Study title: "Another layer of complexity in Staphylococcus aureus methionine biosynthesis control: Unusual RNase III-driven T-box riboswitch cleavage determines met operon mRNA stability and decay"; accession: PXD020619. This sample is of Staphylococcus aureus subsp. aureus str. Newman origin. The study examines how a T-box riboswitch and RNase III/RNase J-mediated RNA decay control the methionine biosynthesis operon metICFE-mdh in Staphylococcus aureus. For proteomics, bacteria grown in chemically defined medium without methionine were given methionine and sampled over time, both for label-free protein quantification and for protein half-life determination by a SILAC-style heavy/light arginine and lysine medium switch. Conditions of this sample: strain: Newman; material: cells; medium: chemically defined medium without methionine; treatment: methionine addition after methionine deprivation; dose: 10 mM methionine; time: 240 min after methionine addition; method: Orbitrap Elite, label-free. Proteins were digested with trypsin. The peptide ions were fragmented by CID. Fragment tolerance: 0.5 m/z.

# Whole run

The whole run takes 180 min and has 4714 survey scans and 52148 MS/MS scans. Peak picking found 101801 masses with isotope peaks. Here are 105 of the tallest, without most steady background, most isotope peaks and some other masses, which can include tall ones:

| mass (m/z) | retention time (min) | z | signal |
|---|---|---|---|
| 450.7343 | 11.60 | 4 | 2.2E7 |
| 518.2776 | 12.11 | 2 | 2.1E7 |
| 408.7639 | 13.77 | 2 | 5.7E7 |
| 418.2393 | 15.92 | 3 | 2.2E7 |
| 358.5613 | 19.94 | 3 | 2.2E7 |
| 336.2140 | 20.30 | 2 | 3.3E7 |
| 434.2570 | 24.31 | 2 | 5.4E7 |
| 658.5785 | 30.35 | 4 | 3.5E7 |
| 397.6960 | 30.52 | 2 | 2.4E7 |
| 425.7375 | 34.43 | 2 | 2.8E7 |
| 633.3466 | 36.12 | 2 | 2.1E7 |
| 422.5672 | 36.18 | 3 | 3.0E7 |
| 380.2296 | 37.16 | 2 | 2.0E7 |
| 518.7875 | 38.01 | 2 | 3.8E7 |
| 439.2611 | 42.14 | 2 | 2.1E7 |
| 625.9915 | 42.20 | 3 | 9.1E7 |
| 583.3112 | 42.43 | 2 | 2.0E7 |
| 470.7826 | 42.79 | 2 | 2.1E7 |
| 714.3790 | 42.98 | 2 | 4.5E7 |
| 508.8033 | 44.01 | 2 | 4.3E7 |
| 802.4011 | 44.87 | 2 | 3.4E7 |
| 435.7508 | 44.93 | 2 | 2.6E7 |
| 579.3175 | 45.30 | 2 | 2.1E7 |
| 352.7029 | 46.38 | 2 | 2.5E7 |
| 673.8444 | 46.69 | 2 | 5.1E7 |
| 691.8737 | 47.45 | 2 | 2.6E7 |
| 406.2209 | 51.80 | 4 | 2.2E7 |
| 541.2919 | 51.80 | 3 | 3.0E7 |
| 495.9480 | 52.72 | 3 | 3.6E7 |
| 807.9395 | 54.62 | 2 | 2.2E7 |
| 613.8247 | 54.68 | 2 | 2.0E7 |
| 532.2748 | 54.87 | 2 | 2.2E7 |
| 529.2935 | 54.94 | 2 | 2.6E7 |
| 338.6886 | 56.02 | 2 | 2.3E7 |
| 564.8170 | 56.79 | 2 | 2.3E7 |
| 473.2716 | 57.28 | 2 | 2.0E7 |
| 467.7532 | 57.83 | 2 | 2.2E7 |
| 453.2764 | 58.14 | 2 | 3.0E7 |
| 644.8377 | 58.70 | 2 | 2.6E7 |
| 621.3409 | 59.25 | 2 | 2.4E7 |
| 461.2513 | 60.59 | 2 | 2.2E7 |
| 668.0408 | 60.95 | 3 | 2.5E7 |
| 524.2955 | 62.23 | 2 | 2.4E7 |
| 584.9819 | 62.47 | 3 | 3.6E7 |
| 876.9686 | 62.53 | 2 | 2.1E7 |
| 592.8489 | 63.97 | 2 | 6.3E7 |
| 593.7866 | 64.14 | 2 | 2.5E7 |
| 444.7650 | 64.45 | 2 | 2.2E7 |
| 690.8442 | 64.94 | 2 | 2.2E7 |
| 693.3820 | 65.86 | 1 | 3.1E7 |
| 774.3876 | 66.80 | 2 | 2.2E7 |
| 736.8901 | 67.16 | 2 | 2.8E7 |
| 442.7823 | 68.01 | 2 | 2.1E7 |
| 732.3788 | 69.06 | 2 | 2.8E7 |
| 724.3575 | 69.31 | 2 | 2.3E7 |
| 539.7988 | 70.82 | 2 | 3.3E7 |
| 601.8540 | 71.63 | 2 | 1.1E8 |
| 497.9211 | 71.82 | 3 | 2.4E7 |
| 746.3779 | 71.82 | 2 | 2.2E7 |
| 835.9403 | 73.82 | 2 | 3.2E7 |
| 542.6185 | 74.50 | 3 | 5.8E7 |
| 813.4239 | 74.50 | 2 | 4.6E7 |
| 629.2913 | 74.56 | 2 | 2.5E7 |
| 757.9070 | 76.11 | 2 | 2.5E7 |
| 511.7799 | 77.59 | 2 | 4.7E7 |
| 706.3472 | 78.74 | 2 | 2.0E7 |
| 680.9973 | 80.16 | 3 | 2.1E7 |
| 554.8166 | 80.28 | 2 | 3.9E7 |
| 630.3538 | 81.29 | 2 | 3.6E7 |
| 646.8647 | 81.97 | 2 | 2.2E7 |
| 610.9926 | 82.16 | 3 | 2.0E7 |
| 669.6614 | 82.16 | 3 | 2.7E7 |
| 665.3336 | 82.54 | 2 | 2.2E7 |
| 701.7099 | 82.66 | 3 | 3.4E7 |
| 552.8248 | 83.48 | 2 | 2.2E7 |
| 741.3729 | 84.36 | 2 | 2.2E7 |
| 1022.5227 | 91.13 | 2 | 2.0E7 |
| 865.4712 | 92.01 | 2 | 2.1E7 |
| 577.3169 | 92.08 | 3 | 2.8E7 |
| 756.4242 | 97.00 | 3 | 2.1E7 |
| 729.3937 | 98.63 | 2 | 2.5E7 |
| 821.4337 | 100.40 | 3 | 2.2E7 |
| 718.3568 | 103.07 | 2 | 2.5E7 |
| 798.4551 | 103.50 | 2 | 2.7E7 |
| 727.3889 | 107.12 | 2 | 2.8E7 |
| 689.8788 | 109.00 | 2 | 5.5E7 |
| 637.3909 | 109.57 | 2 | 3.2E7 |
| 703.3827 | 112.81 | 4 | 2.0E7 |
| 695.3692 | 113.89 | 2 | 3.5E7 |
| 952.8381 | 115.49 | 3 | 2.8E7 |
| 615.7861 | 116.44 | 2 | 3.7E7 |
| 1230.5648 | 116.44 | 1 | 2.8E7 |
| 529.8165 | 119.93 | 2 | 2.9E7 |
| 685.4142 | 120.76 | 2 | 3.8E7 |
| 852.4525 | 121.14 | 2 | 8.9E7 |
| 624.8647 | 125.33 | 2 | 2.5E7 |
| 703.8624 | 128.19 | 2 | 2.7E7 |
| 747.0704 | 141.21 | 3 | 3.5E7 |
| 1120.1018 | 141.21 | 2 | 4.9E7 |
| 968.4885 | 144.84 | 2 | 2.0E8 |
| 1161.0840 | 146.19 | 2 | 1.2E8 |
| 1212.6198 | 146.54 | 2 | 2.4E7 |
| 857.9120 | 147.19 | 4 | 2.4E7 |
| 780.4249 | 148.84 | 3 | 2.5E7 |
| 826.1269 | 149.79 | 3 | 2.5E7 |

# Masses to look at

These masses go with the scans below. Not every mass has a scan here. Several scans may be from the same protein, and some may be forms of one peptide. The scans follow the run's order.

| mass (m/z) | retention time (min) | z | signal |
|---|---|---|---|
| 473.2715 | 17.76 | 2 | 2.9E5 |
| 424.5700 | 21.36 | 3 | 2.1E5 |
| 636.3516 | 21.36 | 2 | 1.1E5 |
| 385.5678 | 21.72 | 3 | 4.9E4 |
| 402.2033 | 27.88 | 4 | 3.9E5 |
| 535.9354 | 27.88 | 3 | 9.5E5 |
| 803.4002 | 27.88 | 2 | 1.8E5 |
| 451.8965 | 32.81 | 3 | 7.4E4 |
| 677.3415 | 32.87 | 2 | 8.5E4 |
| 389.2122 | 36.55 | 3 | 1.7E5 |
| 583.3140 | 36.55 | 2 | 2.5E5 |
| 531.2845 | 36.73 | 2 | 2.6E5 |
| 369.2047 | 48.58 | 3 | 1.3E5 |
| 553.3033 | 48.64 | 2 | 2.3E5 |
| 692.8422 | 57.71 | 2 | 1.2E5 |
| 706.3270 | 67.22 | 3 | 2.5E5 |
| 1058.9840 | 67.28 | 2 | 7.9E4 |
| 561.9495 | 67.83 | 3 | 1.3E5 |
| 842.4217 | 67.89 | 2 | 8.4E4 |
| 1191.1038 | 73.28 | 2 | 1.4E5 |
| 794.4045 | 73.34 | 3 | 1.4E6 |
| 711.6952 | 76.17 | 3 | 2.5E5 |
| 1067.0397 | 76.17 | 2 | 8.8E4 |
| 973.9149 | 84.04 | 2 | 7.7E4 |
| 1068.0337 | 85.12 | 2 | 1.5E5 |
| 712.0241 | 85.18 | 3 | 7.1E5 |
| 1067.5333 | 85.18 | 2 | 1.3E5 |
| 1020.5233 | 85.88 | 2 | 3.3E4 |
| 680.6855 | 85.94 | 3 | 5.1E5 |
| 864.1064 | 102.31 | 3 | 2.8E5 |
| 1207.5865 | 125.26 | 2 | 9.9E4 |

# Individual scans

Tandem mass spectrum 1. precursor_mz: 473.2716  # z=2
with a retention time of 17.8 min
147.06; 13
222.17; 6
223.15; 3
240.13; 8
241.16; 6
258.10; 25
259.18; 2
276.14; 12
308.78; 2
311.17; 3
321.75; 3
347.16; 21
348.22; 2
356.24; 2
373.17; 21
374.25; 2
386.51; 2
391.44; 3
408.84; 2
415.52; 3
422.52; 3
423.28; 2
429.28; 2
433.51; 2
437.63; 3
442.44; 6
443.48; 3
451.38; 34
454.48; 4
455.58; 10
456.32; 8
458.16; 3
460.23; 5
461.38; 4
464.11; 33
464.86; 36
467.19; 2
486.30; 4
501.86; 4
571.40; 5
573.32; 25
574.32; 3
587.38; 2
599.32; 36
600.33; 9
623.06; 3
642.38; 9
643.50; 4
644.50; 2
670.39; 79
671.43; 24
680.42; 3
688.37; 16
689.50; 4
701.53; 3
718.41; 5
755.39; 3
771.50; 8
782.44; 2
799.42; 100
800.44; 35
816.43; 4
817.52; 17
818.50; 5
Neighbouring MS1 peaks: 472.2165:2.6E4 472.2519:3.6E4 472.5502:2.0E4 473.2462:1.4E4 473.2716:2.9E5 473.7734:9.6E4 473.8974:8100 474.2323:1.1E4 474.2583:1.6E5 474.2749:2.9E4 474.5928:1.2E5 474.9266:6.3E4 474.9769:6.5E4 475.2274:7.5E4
Fragment assignments:
| m/z | ion |
|---|---|
| 147.06 | y1 +K |
| 276.14 | y2 +E |
| 347.16 | y3 +A |
| 460.23 | y4 +L |
| 573.32 | y5 +L |
| 688.37 | y6 +D |
| 258.10 | b2 +TR |
| 373.17 | b3 +D |
| 486.30 | b4 +L |
| 599.32 | b5 +L |
| 670.39 | b6 +A |
| 799.42 | b7 +E |
| 240.13 | b2-H2O |
| 782.44 | b7-NH3 |
| 642.38 | a6 |
| 464.11 | parent-H2O++ |
| 374.25 | b3 isotope |
| 574.32 | y5 isotope |
| 600.33 | b5 isotope |
| 671.43 | b6 isotope |
| 689.50 | y6 isotope |
| 800.44 | b7 isotope |
ID: TRDLLAEK (prob. 0.99)
Source protein: Phosphoesterase (NWMN_1065, A0A0H3K885)

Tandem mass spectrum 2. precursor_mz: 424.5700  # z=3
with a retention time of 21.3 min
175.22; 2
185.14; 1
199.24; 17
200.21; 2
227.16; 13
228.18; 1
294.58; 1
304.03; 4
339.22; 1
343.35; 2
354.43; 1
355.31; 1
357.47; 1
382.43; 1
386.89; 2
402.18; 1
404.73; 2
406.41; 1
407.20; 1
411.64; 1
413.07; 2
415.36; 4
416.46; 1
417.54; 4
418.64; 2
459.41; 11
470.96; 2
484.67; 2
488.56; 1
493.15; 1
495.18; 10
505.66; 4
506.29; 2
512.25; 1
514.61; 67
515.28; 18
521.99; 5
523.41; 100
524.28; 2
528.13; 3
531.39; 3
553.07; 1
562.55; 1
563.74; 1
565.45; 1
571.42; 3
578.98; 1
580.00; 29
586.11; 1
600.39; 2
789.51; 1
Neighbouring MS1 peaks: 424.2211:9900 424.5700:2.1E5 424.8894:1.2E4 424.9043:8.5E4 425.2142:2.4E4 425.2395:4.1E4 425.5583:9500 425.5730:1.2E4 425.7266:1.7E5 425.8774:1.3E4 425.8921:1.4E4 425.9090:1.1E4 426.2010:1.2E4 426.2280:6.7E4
Fragment assignments:
| m/z | ion |
|---|---|
| 304.03 | y2 +ER |
| 417.54 | y3 +L |
| 531.39 | y4 +N |
| 459.41 | y7++ +KEE |
| 523.41 | y8++ +Q |
| 580.00 | y9++ +L |
| 227.16 | b2 +LL |
| 514.61 | y8-H2O++ |
| 199.24 | a2 |
| 418.64 | y3 isotope |
ID: LLQKEENLER (prob. 0.99)
Source protein: Ribonuclease Y (rny, A6QGI5)

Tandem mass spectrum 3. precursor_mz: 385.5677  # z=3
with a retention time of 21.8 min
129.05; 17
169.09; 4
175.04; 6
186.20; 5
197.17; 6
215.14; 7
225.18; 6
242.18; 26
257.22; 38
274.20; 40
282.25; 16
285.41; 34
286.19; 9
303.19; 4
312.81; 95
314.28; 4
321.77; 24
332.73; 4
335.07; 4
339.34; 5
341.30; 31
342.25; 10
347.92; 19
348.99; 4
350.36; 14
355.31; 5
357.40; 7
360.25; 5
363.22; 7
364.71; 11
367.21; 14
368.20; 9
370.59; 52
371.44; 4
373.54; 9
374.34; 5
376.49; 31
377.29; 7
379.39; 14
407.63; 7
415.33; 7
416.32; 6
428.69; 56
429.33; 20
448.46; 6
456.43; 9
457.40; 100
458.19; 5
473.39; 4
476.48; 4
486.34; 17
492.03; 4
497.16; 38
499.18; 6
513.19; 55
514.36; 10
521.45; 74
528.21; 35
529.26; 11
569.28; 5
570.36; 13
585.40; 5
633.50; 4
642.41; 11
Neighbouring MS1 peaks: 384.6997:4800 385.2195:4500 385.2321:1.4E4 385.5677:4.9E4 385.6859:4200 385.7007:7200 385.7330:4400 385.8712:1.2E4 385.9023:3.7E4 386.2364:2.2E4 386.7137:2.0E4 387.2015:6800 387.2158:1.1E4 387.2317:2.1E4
Fragment assignments: -
ID: none found

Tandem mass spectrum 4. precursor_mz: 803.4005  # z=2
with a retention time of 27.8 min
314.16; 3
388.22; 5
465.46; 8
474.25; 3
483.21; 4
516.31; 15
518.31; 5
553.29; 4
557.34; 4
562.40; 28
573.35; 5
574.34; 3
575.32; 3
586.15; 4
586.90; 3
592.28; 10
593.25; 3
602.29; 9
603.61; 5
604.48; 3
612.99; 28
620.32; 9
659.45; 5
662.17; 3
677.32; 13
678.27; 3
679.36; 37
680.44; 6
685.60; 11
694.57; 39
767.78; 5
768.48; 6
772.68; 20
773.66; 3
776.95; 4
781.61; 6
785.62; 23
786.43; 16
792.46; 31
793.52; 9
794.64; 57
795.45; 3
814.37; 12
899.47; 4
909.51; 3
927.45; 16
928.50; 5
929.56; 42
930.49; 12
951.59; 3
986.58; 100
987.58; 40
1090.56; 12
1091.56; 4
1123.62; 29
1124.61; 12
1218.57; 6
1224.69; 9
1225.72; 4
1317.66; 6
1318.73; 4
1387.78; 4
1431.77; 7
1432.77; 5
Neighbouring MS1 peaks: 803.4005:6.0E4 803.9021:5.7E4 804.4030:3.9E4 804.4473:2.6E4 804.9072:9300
Fragment assignments:
| m/z | ion |
|---|---|
| 388.22 | y3 +VNR |
| 516.31 | y4 +Q |
| 679.36 | y5 +Y |
| 792.46 | y6 +L |
| 929.56 | y7 +H |
| 465.46 | y7++ |
| 986.58 | y8 +G |
| 1123.62 | y9 +H |
| 562.40 | y9++ |
| 1224.69 | y10 +T |
| 612.99 | y10++ |
| 1387.78 | y11 +Y |
| 694.57 | y11++ |
| 483.21 | b4 |
| 620.32 | b5 +H |
| 677.32 | b6 +G |
| 814.37 | b7 +H |
| 927.45 | b8 +L |
| 1090.56 | b9 +Y |
| 1218.57 | b10 +Q |
| 1317.66 | b11 +V |
| 1431.77 | b12 +N |
| 685.60 | y11-H2O++ |
| 602.29 | b5-H2O |
| 909.51 | b8-H2O |
| 592.28 | a5 |
| 899.47 | a8 |
| 794.64 | parent-H2O++ |
| 678.27 | b6 isotope |
| 680.44 | y5 isotope |
| 793.52 | y6 isotope |
| 928.50 | b8 isotope |
| 930.49 | y7 isotope |
| 987.58 | y8 isotope |
| 1091.56 | b9 isotope |
| 1124.61 | y9 isotope |
| 1225.72 | y10 isotope |
| 1318.73 | b11 isotope |
| 1432.77 | b12 isotope |
ID: AFYTHGHLYQVNR (prob. 0.99)
Source protein: Phosphoesterase (NWMN_1065, A0A0H3K885)

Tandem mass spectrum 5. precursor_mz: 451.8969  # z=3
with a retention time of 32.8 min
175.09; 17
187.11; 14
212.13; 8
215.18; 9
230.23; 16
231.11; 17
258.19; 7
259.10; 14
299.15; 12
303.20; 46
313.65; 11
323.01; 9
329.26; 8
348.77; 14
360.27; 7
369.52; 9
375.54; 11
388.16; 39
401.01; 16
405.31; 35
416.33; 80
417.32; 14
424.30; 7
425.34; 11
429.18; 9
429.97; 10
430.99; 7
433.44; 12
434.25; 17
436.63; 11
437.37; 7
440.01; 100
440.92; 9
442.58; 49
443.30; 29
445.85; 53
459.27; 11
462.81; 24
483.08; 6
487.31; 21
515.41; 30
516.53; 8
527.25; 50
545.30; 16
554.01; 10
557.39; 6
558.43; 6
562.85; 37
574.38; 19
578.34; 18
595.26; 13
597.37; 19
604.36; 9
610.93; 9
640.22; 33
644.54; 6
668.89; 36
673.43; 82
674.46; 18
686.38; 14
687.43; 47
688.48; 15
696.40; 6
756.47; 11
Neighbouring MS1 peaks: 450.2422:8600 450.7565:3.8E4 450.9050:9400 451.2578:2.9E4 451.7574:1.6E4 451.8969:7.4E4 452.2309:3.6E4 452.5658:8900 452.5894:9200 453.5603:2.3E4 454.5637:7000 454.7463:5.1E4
Fragment assignments:
| m/z | ion |
|---|---|
| 483.08 | y4 |
| 597.37 | y5 +N |
| 696.40 | y6 +V |
| 348.77 | y6++ |
| 405.31 | y7++ +I |
| 462.81 | y8++ +D |
| 562.85 | y10++ +AE |
| 230.23 | b2 +QT |
| 545.30 | b5 +AED |
| 212.13 | b2-H2O |
| 604.36 | b11++ or y11-H2O++ |
| 445.85 | parent-H2O+++ |
ID: QTAEDIVNQAHK (prob. 0.99)
Source protein: Ribonuclease Y (rny, A6QGI5)

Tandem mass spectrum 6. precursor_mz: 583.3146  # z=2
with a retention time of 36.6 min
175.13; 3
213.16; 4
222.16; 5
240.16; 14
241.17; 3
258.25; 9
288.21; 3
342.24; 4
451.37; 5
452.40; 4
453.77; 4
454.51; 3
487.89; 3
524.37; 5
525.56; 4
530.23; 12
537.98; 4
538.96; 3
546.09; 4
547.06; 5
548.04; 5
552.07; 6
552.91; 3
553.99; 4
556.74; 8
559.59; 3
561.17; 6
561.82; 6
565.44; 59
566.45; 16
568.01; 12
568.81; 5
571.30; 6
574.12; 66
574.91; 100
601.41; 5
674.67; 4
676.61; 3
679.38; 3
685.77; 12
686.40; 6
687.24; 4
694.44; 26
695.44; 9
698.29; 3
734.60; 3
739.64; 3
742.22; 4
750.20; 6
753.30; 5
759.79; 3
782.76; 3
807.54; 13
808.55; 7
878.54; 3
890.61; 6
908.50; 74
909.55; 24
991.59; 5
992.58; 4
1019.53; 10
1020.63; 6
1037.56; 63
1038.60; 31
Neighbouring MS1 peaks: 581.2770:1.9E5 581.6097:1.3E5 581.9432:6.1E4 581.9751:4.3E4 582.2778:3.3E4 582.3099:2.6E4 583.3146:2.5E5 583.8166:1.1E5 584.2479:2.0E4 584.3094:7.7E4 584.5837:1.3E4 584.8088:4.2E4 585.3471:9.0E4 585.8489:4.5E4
Fragment assignments:
| m/z | ion |
|---|---|
| 175.13 | y1 +R |
| 288.21 | y2 +I |
| 451.37 | y3 +Y |
| 565.44 | y4 +N |
| 694.44 | y5 +E |
| 807.54 | y6 +L |
| 908.50 | y7 +T |
| 1037.56 | y8 +E |
| 258.25 | b2 +KE |
| 601.41 | b5 +TLE |
| 878.54 | b7 +NY |
| 991.59 | b8 +I |
| 890.61 | y7-H2O |
| 1019.53 | y8-H2O |
| 240.16 | b2-H2O |
| 342.24 | b3-NH3 |
| 574.12 | parent-H2O++ |
| 566.45 | y4 isotope |
| 695.44 | y5 isotope |
| 808.55 | y6 isotope |
| 909.55 | y7 isotope |
| 992.58 | b8 isotope |
| 1038.60 | y8 isotope |
ID: KETLENYIR (prob. 0.99)
Source protein: Ribonuclease Y (rny, A6QGI5)

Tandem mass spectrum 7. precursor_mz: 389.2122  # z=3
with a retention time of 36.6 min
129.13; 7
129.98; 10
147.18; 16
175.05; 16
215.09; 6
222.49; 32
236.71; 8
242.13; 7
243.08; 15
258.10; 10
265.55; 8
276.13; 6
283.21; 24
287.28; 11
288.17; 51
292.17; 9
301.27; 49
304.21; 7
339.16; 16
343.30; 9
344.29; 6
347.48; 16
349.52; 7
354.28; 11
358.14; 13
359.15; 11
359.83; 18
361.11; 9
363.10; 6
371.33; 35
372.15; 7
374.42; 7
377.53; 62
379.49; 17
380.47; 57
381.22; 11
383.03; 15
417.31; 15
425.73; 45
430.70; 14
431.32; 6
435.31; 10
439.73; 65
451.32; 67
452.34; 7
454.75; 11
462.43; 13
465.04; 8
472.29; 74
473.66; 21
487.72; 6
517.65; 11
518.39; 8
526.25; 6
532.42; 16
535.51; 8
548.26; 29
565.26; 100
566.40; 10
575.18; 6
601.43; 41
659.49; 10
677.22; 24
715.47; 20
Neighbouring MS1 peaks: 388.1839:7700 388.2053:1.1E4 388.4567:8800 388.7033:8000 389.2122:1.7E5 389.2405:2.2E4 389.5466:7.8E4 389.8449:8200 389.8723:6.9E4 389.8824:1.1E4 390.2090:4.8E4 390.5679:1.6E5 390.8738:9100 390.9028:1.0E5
Same neutral mass as scan 6, in a different charge state and at about the same time. The peaks in common include scan 6's b2, b5, y1, y2, y3 and y4.
Fragment assignments:
| m/z | ion |
|---|---|
| 175.05 | y1 +R |
| 288.17 | y2 +I |
| 451.32 | y3 +Y |
| 565.26 | y4 +N |
| 283.21 | y4++ |
| 454.75 | y7++ +TLE |
| 258.10 | b2 +KE |
| 472.29 | b4 +TL |
| 236.71 | b4++ |
| 601.43 | b5 +E |
| 301.27 | b5++ |
| 715.47 | b6 +N |
| 358.14 | b6++ |
| 439.73 | b7++ +Y |
| 452.34 | y3 isotope |
| 566.40 | y4 isotope |
ID: KETLENYIR (prob. 0.99)
Source protein: Ribonuclease Y (rny, A6QGI5)

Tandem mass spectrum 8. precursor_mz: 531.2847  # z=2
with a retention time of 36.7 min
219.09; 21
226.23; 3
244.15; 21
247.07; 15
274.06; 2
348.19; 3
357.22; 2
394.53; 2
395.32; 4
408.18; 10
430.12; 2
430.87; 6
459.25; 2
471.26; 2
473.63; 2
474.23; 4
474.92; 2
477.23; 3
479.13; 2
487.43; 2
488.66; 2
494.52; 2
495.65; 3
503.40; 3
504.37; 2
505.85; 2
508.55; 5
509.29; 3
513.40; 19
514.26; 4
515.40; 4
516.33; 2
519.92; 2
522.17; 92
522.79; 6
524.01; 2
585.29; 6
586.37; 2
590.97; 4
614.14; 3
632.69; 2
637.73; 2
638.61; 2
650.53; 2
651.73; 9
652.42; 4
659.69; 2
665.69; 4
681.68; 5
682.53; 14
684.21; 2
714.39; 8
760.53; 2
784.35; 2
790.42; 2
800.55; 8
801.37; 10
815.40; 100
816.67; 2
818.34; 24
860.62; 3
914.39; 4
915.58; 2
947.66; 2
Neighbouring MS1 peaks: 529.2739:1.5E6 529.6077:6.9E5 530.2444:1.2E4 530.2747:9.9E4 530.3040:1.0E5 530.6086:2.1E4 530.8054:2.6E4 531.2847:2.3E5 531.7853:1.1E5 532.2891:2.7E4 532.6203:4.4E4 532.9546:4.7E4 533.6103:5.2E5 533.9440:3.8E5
Fragment assignments:
| m/z | ion |
|---|---|
| 244.15 | y2 +PK |
| 357.22 | y3 +I |
| 471.26 | y4 +N |
| 585.29 | y5 +N |
| 714.39 | y6 +E |
| 815.40 | y7 +T |
| 408.18 | y7++ |
| 914.39 | y8 +V |
| 247.07 | b2 +FV |
| 348.19 | b3 +T |
| 477.23 | b4 +E |
| 818.34 | b7 +NNI |
| 801.37 | b7-NH3 |
| 219.09 | a2 |
| 522.17 | parent-H2O++ |
| 586.37 | y5 isotope |
| 915.58 | y8 isotope |
ID: FVTENNIPK (prob. 0.99)
Source protein: Uncharacterized protein (NWMN_0369, A0A0H3K690)

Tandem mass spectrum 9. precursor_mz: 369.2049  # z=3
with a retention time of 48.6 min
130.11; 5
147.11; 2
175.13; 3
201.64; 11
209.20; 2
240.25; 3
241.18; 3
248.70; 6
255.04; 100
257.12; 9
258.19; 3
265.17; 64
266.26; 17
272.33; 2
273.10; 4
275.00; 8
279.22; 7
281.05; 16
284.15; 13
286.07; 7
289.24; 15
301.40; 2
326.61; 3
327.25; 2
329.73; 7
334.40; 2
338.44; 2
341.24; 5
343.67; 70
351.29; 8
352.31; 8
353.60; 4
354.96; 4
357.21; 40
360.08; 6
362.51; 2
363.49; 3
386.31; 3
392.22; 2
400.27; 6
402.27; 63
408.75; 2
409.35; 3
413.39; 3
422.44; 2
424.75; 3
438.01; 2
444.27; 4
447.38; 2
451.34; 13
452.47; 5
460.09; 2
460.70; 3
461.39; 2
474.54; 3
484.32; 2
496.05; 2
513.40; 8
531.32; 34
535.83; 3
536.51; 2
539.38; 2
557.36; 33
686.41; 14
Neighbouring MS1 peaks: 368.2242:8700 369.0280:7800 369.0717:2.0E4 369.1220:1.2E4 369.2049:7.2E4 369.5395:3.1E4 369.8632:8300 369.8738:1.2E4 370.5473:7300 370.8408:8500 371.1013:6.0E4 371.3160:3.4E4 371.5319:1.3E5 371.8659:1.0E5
Fragment assignments:
| m/z | ion |
|---|---|
| 175.13 | y1 +R |
| 289.24 | y2 +N |
| 402.27 | y3 +L |
| 201.64 | y3++ |
| 531.32 | y4 +E |
| 351.29 | y6++ +GI |
| 424.75 | y7++ +F |
| 409.35 | b7++ |
| 513.40 | y4-H2O |
| 257.12 | y4-H2O++ |
| 557.36 | b5-H2O |
| 686.41 | b6-H2O |
| 343.67 | b6-H2O++ |
ID: EKFGIELNR (prob. 0.99)
Source protein: UDP-N-acetylenolpyruvoylglucosamine reductase (murB, A6QF47)

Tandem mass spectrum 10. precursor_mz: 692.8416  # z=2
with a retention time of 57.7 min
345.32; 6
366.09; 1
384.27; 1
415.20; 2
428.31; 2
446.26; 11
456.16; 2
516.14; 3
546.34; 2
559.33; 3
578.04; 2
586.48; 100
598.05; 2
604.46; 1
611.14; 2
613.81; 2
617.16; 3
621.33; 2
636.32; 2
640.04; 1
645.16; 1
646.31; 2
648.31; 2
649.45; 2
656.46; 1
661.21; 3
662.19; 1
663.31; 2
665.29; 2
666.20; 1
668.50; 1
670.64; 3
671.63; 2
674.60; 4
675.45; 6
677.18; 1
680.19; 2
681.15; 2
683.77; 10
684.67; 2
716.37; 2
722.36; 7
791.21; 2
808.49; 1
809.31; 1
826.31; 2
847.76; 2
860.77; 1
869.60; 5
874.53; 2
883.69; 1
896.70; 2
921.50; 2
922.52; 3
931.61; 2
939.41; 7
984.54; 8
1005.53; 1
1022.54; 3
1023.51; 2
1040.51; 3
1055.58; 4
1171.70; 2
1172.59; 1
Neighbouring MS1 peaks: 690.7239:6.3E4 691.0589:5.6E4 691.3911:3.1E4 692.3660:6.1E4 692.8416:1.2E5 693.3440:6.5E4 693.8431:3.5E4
Fragment assignments:
| m/z | ion |
|---|---|
| 345.32 | y3 +PTK |
| 446.26 | y4 +T |
| 559.33 | y5 +I |
| 722.36 | y6 +Y |
| 869.60 | y7 +F |
| 984.54 | y8 +D |
| 1055.58 | y9 +A |
| 516.14 | b6 |
| 939.41 | b9 +FYI |
| 1040.51 | b10 +T |
| 922.52 | b9-NH3 |
| 1022.54 | b10-H2O |
| 683.77 | parent-H2O++ |
ID: TGGNADFYITPTK (prob. 0.99)
Source protein: UDP-N-acetylenolpyruvoylglucosamine reductase (murB, A6QF47)

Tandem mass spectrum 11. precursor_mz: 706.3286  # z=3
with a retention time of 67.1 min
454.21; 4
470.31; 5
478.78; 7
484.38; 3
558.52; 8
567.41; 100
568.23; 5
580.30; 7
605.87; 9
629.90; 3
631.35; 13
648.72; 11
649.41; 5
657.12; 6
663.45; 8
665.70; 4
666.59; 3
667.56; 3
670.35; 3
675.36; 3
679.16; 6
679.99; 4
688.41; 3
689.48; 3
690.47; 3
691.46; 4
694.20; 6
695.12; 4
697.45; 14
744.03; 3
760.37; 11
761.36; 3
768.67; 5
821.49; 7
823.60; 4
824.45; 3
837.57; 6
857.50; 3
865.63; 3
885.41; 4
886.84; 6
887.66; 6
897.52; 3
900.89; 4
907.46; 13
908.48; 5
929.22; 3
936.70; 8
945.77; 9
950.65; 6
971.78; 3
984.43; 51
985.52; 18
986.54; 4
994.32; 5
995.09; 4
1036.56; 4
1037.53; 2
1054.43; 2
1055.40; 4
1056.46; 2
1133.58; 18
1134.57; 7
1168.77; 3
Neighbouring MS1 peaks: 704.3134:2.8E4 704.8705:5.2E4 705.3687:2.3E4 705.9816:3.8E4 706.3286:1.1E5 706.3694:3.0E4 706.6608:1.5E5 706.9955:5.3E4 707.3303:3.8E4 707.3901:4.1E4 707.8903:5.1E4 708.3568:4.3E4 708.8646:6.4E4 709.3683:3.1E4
Fragment assignments:
| m/z | ion |
|---|---|
| 631.35 | y6 |
| 760.37 | y7 +E |
| 907.46 | y8 +F |
| 1036.56 | y9 +E |
| 1133.58 | y10 +P |
| 567.41 | y10++ |
| 648.72 | y11++ +Y |
| 945.77 | y16++ |
| 984.43 | b8 |
| 605.87 | b10++ +PE |
| 900.89 | b15++ |
| 761.36 | y7 isotope |
| 908.48 | y8 isotope |
| 985.52 | b8 isotope |
| 1037.53 | y9 isotope |
| 1134.57 | y10 isotope |
ID: VKGNC(+57.02)DFYPEFENEAVAK (prob. 0.99)
Source protein: Phosphoesterase (NWMN_1065, A0A0H3K885)

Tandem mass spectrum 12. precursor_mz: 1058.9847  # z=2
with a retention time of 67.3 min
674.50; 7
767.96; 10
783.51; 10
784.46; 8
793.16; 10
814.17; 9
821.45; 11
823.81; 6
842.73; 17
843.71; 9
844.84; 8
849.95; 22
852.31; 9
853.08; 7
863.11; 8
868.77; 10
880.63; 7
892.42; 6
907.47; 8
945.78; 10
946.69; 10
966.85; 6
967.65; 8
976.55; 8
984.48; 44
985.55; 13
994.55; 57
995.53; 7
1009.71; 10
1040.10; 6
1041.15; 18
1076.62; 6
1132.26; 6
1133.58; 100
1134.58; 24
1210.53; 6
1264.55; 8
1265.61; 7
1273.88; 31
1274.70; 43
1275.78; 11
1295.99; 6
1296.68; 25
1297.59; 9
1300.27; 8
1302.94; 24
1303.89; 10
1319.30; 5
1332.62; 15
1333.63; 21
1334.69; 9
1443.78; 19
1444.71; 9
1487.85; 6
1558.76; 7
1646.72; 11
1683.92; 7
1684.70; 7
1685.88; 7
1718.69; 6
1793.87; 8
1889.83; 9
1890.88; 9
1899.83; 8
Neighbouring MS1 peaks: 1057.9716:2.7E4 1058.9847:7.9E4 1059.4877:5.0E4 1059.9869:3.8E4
The same neutral mass as scan 11, in a different charge state and at about the same time. The peaks in common include scan 11's b8, y8, y10 and y16++.
Fragment assignments:
| m/z | ion |
|---|---|
| 907.47 | y8 |
| 1133.58 | y10 +PE |
| 1296.68 | y11 +Y |
| 1443.78 | y12 +F |
| 1558.76 | y13 +D |
| 1718.69 | y14 +C(+57.02) |
| 1889.83 | y16 +GN |
| 945.78 | y16++ |
| 1009.71 | y17++ +K |
| 674.50 | b6 |
| 821.45 | b7 +F |
| 984.48 | b8 +Y |
| 1210.53 | b10 +PE |
| 1899.83 | b16 |
| 985.55 | b8 isotope |
| 1134.58 | y10 isotope |
| 1297.59 | y11 isotope |
| 1444.71 | y12 isotope |
| 1890.88 | y16 isotope |
ID: VKGNC(+57.02)DFYPEFENEAVAK (prob. 0.99)
Source protein: Phosphoesterase (NWMN_1065, A0A0H3K885)

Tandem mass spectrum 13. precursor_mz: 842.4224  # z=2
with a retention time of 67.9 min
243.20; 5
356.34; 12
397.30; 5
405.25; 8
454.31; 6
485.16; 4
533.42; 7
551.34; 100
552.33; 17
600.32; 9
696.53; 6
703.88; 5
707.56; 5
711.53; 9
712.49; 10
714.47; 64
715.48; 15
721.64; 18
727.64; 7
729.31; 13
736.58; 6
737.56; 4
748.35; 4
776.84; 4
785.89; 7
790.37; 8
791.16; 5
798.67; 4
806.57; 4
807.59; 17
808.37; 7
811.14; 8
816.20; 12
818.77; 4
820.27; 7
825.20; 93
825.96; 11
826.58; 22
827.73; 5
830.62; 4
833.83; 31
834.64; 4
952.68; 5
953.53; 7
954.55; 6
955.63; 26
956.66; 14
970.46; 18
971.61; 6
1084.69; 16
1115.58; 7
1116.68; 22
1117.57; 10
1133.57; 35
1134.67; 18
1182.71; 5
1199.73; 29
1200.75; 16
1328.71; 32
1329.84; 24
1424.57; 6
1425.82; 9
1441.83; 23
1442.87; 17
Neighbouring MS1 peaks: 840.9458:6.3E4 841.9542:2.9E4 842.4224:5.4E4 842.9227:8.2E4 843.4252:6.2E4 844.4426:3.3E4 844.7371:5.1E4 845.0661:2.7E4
Fragment assignments:
| m/z | ion |
|---|---|
| 397.30 | y3 +HIK |
| 454.31 | y4 +G |
| 551.34 | y5 +P |
| 714.47 | y6 +Y |
| 955.63 | y8 +LQ |
| 1084.69 | y9 +E |
| 1199.73 | y10 +D |
| 1328.71 | y11 +E |
| 1441.83 | y12 +I |
| 721.64 | y12++ |
| 356.34 | b3 +NQI |
| 485.16 | b4 +E |
| 600.32 | b5 +D |
| 729.31 | b6 +E |
| 970.46 | b8 +LQ |
| 1133.57 | b9 +Y |
| 1424.57 | b12 +PGH |
| 533.42 | y5-H2O |
| 696.53 | y6-H2O |
| 1182.71 | y10-NH3 |
| 953.53 | b8-NH3 |
| 1115.58 | b9-H2O |
| 712.49 | b6-NH3 or y12-H2O++ |
| 833.83 | parent-H2O++ |
| 552.33 | y5 isotope |
| 715.48 | y6 isotope |
| 956.66 | y8 isotope |
| 971.61 | b8 isotope |
| 1134.67 | b9 isotope |
| 1200.75 | y10 isotope |
| 1329.84 | y11 isotope |
| 1442.87 | y12 isotope |
ID: NQIEDELQYPGHIK (prob. 0.99)
Source protein: Ribonuclease Y (rny, A6QGI5)

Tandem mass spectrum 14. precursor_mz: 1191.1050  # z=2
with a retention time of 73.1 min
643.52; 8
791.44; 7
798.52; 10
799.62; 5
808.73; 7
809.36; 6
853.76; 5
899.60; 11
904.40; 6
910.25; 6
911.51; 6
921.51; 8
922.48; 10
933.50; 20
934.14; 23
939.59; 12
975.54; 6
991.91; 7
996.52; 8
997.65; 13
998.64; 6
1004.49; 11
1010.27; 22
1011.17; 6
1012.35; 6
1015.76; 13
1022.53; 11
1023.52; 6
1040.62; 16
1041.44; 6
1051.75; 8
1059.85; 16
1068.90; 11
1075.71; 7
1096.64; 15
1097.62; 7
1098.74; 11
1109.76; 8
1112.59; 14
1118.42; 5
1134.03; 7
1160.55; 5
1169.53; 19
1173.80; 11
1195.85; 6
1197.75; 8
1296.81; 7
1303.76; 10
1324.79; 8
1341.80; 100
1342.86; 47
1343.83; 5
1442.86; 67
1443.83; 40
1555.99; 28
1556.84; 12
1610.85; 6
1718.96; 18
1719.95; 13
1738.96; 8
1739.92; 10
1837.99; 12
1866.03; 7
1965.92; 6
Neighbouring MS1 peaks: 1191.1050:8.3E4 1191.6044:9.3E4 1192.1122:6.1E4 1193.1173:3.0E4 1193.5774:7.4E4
Relative to scan 10, the neutral mass is about 996.53 Da heavier. Shared peaks include that scan's b9 and b10. Shifted by that mass: scan 10's y3 to 1341.80 (y12 here), y4 to 1442.86 (y13 here), y5 to 1555.99 (y14 here), y6 to 1718.96 (y15 here), y7 to 1866.03 (y16 here).
Fragment assignments:
| m/z | ion |
|---|---|
| 643.52 | y6 |
| 1015.76 | y9 +NEE |
| 1341.80 | y12 +PTK |
| 1442.86 | y13 +T |
| 1555.99 | y14 +I |
| 1718.96 | y15 +Y |
| 1866.03 | y16 +F |
| 933.50 | y16++ |
| 939.59 | b9 |
| 1040.62 | b10 +T |
| 1738.96 | b16 |
| 1837.99 | b17 +V |
| 1965.92 | b18 +Q |
| 1068.90 | b20++ +AV |
| 997.65 | y9-H2O |
| 1324.79 | y12-NH3 |
| 809.36 | b8-NH3 |
| 921.51 | b9-H2O |
| 922.48 | b9-NH3 |
| 1022.53 | b10-H2O |
| 798.52 | a8 |
| 911.51 | a9 |
| 1041.44 | b10 isotope |
| 1342.86 | y12 isotope |
| 1443.83 | y13 isotope |
| 1556.84 | y14 isotope |
| 1719.95 | y15 isotope |
| 1739.92 | b16 isotope |
ID: TGGNADFYITPTKNEEVQAVVK (prob. 0.99)
Source protein: UDP-N-acetylenolpyruvoylglucosamine reductase (murB, A6QF47)

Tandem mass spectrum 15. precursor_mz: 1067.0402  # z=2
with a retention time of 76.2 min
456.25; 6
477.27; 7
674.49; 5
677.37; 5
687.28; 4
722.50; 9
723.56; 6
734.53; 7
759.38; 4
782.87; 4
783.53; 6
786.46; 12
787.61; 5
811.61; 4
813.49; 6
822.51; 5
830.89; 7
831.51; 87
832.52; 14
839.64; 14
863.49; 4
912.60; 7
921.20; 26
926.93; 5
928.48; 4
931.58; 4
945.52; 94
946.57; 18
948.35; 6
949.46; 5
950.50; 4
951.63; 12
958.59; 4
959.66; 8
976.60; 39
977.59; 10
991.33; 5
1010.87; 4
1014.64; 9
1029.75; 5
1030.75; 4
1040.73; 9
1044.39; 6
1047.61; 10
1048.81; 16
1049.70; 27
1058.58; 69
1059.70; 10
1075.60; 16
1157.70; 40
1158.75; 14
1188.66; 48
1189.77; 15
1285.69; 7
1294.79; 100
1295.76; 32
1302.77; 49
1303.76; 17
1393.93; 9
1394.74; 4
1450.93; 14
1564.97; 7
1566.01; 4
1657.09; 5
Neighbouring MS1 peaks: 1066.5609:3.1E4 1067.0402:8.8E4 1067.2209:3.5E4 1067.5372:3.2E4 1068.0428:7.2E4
Fragment assignments:
| m/z | ion |
|---|---|
| 477.27 | y4 |
| 677.37 | y6 +SI |
| 734.53 | y7 +G |
| 831.51 | y8 +P |
| 945.52 | y9 +N |
| 1157.70 | y11 +VI |
| 1294.79 | y12 +H |
| 1393.93 | y13 +V |
| 1450.93 | y14 +G |
| 1564.97 | y15 +N |
| 921.20 | y17++ +YI |
| 456.25 | b3 +YEY |
| 976.60 | b8 |
| 1075.60 | b9 +V |
| 1188.66 | b10 +I |
| 1302.77 | b11 +N |
| 813.49 | y8-H2O |
| 928.48 | y9-NH3 |
| 722.50 | b6-H2O |
| 822.51 | b7-NH3 |
| 958.59 | b8-H2O |
| 1285.69 | b11-NH3 |
| 811.61 | a7 |
| 1047.61 | a9 |
| 839.64 | y16++ or b7 |
| 832.52 | y8 isotope |
| 946.57 | y9 isotope |
| 977.59 | b8 isotope |
| 1158.75 | y11 isotope |
| 1189.77 | b10 isotope |
| 1295.76 | y12 isotope |
| 1303.76 | b11 isotope |
| 1394.74 | y13 isotope |
| 1566.01 | y15 isotope |
ID: YEYINGVHVINPGSISQSR (prob. 0.99)
Source protein: Phosphoesterase (NWMN_1065, A0A0H3K885)

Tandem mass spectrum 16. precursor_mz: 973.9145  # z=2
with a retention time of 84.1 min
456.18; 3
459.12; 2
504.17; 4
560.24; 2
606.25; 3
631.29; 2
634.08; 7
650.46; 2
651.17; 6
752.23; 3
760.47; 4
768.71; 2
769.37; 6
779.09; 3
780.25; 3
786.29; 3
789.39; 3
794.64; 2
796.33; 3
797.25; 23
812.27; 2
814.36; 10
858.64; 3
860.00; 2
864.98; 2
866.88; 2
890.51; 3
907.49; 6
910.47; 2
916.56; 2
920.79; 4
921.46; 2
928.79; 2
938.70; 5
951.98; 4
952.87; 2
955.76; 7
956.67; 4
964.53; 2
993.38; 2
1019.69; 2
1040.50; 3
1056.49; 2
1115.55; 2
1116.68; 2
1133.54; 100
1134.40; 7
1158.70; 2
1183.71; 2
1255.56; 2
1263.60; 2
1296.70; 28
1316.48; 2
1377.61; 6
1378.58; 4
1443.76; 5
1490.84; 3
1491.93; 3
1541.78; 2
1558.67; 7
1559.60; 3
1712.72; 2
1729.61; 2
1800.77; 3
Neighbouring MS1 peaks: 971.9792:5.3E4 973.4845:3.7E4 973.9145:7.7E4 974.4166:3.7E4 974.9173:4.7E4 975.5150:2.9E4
Against scan 12, this peptide measures about 170.14 Da lighter. The peaks in common include scan 12's y8, y10, y11, y12 and y13. Moved by the same mass: scan 12's b6 to 504.17 (b4 here), b7 to 651.17 (b5 here), b8 to 814.36 (b6 here), b10 to 1040.50 (b8 here), b16 to 1729.61 (b14 here).
Fragment assignments:
| m/z | ion |
|---|---|
| 631.29 | y6 |
| 760.47 | y7 +E |
| 907.49 | y8 +F |
| 1133.54 | y10 +PE |
| 1296.70 | y11 +Y |
| 1443.76 | y12 +F |
| 1558.67 | y13 +D |
| 504.17 | b4 |
| 651.17 | b5 +F |
| 814.36 | b6 +Y |
| 1040.50 | b8 +PE |
| 1316.48 | b10 +FE |
| 1729.61 | b14 |
| 1800.77 | b15 +A |
| 890.51 | y8-NH3 |
| 1115.55 | y10-H2O |
| 634.08 | b5-NH3 |
| 796.33 | b6-H2O |
| 797.25 | b6-NH3 |
| 1712.72 | b14-NH3 |
| 786.29 | a6 |
| 1134.40 | y10 isotope |
ID: (+57.02)-GNC(+57.02)DFYPEFENEAVAK (prob. 0.80)
Source protein: Phosphoesterase (NWMN_1065, A0A0H3K885), if the peptide is right

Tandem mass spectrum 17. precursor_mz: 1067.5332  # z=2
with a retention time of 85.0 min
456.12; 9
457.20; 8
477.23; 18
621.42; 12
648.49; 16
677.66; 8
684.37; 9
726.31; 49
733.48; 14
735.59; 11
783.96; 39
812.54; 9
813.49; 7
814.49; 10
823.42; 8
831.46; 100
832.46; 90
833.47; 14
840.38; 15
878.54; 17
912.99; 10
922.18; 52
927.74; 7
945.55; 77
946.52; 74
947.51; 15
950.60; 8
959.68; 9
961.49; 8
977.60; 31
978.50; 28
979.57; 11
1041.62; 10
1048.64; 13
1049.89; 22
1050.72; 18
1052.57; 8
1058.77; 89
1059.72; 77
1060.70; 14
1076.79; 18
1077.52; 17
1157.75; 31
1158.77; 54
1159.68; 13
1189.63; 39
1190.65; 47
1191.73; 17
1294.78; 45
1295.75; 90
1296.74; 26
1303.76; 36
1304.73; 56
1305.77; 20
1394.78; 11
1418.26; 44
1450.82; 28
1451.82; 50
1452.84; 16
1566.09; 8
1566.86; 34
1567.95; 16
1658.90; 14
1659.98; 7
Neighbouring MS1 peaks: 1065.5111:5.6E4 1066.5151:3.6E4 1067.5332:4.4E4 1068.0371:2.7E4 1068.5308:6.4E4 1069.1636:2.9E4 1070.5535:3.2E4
Compared with scan 15, the neutral mass is about 0.99 Da heavier. Shared peaks include scan 15's b3, y4, y8, y9, y11, y12 and y14.
Fragment assignments:
| m/z | ion |
|---|---|
| 477.23 | y4 |
| 831.46 | y8 |
| 945.55 | y9 +N |
| 1157.75 | y11 +VI |
| 1294.78 | y12 +H |
| 1450.82 | y14 +GV |
| 726.31 | y14++ |
| 456.12 | b3 +YEY |
| 684.37 | b5 +IN(+0.98) |
| 840.38 | b7 +GV |
| 977.60 | b8 +H |
| 1189.63 | b10 +VI |
| 1303.76 | b11 +N |
| 814.49 | y8-NH3 |
| 927.74 | y9-H2O |
| 1041.62 | y10-NH3 |
| 823.42 | b7-NH3 |
| 812.54 | a7 |
ID: YEYIN(+0.98)GVHVINPGSISQSR (prob. 0.85)
Source protein: Phosphoesterase (NWMN_1065, A0A0H3K885)

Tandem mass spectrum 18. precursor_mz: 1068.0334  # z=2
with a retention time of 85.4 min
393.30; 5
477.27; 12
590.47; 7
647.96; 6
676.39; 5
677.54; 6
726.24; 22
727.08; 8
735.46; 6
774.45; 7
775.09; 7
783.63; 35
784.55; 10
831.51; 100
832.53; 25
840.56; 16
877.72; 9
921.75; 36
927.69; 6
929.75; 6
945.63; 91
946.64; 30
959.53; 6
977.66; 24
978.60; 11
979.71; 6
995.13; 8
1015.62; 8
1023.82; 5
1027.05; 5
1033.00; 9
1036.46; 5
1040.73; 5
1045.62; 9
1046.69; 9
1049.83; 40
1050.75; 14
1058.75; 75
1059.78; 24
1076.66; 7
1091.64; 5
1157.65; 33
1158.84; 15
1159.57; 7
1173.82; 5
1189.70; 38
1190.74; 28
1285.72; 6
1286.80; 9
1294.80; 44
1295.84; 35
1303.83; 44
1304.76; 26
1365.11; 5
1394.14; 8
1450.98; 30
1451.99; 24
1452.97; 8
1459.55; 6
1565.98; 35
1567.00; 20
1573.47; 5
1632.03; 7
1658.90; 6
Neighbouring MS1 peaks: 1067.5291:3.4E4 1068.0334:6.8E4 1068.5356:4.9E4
Fragment assignments:
| m/z | ion |
|---|---|
| 477.27 | y4 |
| 590.47 | y5 +I |
| 677.54 | y6 +S |
| 831.51 | y8 +PG |
| 945.63 | y9 +N |
| 1157.65 | y11 +VI |
| 1294.80 | y12 +H |
| 647.96 | y12++ |
| 1450.98 | y14 +GV |
| 726.24 | y14++ |
| 1565.98 | y15 +N(+0.98) |
| 783.63 | y15++ |
| 921.75 | y17++ +YI |
| 840.56 | b7 |
| 977.66 | b8 +H |
| 1076.66 | b9 +V |
| 1189.70 | b10 +I |
| 1303.83 | b11 +N |
| 927.69 | y9-H2O |
| 1040.73 | y10-H2O |
| 959.53 | b8-H2O |
| 1285.72 | b11-H2O |
| 1286.80 | b11-NH3 |
| 832.53 | y8 isotope |
| 946.64 | y9 isotope |
| 978.60 | b8 isotope |
| 1158.84 | y11 isotope |
| 1190.74 | b10 isotope |
| 1295.84 | y12 isotope |
| 1304.76 | b11 isotope |
| 1451.99 | y14 isotope |
| 1567.00 | y15 isotope |
ID: YEYIN(+0.98)GVHVINPGSISQSR with an M+1 precursor (prob. 0.90)
Source protein: Phosphoesterase (NWMN_1065, A0A0H3K885)

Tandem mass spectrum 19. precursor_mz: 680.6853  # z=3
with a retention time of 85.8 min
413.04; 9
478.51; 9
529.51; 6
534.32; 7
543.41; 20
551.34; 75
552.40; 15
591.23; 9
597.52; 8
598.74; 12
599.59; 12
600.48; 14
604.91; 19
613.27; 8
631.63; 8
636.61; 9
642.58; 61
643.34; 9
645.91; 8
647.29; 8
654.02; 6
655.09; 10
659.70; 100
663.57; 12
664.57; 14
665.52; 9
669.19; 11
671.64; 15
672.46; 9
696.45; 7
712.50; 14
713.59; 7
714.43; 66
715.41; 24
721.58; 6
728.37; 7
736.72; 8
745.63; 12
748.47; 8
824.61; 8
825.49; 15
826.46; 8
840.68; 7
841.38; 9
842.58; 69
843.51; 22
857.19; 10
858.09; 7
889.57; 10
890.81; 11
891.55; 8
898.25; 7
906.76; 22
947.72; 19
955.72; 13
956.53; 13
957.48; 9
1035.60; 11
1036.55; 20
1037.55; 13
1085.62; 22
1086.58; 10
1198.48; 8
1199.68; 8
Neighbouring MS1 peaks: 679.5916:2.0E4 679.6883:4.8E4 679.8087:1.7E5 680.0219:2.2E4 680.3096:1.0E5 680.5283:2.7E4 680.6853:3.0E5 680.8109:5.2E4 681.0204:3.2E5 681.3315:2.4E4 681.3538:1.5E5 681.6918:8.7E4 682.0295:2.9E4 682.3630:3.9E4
Compared with scan 13, this peptide measures about 356.20 Da heavier. Recurring here: scan 13's y5, y6, y8 and y12++. Shifted by that mass: that scan's b3 to 712.50 (b6 here), b6 to 1085.62 (b9 here).
Fragment assignments:
| m/z | ion |
|---|---|
| 551.34 | y5 |
| 714.43 | y6 +Y |
| 842.58 | y7 +Q |
| 955.72 | y8 +L |
| 478.51 | y8++ |
| 721.58 | y12++ |
| 906.76 | y15++ +KNQ |
| 642.58 | y16+++ +I |
| 712.50 | b6 |
| 1085.62 | b9 +EDE |
| 745.63 | b12++ +LQY |
| 947.72 | b16++ |
| 696.45 | y6-H2O |
| 825.49 | y7-NH3 |
| 655.09 | b11-H2O++ |
| 824.61 | b7-NH3 or y7-H2O |
| 552.40 | y5 isotope |
| 713.59 | b6 isotope |
| 715.41 | y6 isotope |
| 826.46 | y7-NH3 isotope |
| 843.51 | y7 isotope |
| 1086.58 | b9 isotope |
ID: DIKNQIEDELQYPGHIK (prob. 0.99)
Source protein: Ribonuclease Y (rny, A6QGI5)

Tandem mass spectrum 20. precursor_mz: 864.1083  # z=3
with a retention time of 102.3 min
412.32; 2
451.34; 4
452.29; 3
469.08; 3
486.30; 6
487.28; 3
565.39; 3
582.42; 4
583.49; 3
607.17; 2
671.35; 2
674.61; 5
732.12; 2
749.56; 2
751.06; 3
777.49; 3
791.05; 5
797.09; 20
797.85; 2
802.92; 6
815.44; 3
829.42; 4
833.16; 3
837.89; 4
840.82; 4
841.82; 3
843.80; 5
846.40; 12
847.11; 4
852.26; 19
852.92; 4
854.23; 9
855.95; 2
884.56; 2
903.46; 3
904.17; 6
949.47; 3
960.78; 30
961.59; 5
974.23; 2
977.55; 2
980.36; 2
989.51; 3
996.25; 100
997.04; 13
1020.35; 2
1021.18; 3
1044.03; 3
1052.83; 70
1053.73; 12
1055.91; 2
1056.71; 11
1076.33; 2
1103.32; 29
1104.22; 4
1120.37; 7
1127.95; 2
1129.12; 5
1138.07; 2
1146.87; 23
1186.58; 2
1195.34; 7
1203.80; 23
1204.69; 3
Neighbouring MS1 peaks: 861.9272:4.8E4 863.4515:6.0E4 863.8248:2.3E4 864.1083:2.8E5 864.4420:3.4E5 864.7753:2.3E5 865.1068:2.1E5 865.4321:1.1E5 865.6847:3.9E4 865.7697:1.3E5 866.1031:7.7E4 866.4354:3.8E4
Fragment assignments:
| m/z | ion |
|---|---|
| 486.30 | y4 |
| 777.49 | y6 +YQ |
| 977.55 | y8 +LS |
| 854.23 | y14++ |
| 903.46 | y15++ +V |
| 960.78 | y16++ +N |
| 996.25 | y17++ +A |
| 1052.83 | y18++ +I |
| 1103.32 | y19++ +T |
| 1146.87 | y20++ +S |
| 1203.80 | y21++ +N |
| 671.35 | b7 |
| 884.56 | b9 +NV |
| 846.40 | y7-H2O |
ID: ALNSTIANVDEDIEKLSYQPQNK (prob. 0.99)
Source protein: Uncharacterized protein (NWMN_0369, A0A0H3K690)

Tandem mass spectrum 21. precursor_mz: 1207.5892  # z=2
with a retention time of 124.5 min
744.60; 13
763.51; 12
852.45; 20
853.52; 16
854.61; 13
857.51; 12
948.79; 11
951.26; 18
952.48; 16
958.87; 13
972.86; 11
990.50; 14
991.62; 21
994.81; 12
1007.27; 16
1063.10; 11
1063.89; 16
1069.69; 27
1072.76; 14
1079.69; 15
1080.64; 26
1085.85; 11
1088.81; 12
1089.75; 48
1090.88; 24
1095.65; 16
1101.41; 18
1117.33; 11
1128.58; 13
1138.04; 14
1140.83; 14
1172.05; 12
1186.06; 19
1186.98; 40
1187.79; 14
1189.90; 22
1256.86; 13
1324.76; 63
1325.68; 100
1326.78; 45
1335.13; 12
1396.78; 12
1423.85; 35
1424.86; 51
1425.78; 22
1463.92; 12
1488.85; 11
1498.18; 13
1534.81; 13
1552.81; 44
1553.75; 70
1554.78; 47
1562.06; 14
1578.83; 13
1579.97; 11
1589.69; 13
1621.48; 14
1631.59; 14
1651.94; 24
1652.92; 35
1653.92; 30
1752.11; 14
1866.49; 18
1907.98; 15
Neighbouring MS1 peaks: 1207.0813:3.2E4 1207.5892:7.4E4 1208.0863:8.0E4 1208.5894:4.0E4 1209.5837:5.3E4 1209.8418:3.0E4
Fragment assignments: -
ID: unknown

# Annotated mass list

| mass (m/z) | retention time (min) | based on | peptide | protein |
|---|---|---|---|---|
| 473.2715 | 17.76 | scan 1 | TRDLLAEK | Phosphoesterase (A0A0H3K885) |
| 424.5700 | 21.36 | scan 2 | LLQKEENLER | rny |
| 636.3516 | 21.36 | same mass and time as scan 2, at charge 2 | LLQKEENLER | rny |
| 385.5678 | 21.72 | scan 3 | unassigned | - |
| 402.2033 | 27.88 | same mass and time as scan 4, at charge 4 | AFYTHGHLYQVNR | Phosphoesterase (A0A0H3K885) |
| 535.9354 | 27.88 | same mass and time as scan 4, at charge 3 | AFYTHGHLYQVNR | Phosphoesterase (A0A0H3K885) |
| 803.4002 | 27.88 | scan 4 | AFYTHGHLYQVNR | Phosphoesterase (A0A0H3K885) |
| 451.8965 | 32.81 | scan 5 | QTAEDIVNQAHK | rny |
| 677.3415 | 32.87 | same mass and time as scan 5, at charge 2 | QTAEDIVNQAHK | rny |
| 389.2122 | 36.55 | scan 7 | KETLENYIR | rny |
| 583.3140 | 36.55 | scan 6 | KETLENYIR | rny |
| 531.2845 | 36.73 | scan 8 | FVTENNIPK | Uncharacterized protein (A0A0H3K690) |
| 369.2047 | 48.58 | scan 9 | EKFGIELNR | murB |
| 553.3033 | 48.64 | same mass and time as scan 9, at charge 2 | EKFGIELNR | murB |
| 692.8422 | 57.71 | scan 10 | TGGNADFYITPTK | murB |
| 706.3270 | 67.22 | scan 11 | VKGNC(+57.02)DFYPEFENEAVAK | Phosphoesterase (A0A0H3K885) |
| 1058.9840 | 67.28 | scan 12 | VKGNC(+57.02)DFYPEFENEAVAK | Phosphoesterase (A0A0H3K885) |
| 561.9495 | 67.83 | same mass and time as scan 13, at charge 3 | NQIEDELQYPGHIK | rny |
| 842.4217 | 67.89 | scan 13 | NQIEDELQYPGHIK | rny |
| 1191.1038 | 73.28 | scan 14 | TGGNADFYITPTKNEEVQAVVK | murB |
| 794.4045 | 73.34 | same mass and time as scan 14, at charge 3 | TGGNADFYITPTKNEEVQAVVK | murB |
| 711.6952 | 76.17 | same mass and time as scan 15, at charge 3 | YEYINGVHVINPGSISQSR | Phosphoesterase (A0A0H3K885) |
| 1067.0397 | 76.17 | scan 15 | YEYINGVHVINPGSISQSR | Phosphoesterase (A0A0H3K885) |
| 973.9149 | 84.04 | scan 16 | (+57.02)-GNC(+57.02)DFYPEFENEAVAK (uncertain) | Phosphoesterase (A0A0H3K885), if the peptide is right |
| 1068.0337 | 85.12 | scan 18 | YEYIN(+0.98)GVHVINPGSISQSR with an M+1 precursor | Phosphoesterase (A0A0H3K885) |
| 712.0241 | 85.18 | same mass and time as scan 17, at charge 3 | YEYIN(+0.98)GVHVINPGSISQSR | Phosphoesterase (A0A0H3K885) |
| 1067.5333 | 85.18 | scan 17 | YEYIN(+0.98)GVHVINPGSISQSR | Phosphoesterase (A0A0H3K885) |
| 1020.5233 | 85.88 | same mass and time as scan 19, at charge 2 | DIKNQIEDELQYPGHIK | rny |
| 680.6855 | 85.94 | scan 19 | DIKNQIEDELQYPGHIK | rny |
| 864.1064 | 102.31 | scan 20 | ALNSTIANVDEDIEKLSYQPQNK | Uncharacterized protein (A0A0H3K690) |
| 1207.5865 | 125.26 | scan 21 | unassigned | - |

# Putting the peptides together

- Scans 1, 4, 11, 12, 15, 17 and 18: 4 peptides of Phosphoesterase (NWMN_1065, A0A0H3K885). These scans cover residues 51-68, 74-94 and 113-131 of its 167 residues. Scan 16 may belong here too.
- Scans 2, 5, 6, 7, 13 and 19: 5 peptides of Ribonuclease Y (rny, A6QGI5). These scans cover residues 37-48, 90-99, 434-442 and 489-505 of its 519 residues.
- Scans 8 and 20: 2 peptides of Uncharacterized protein (NWMN_0369, A0A0H3K690). These scans cover residues 125-133 and 148-170 of its 208 residues.
- Scans 9, 10 and 14: 3 peptides of UDP-N-acetylenolpyruvoylglucosamine reductase (murB, A6QF47). These scans cover residues 33-54 and 287-295 of its 307 residues.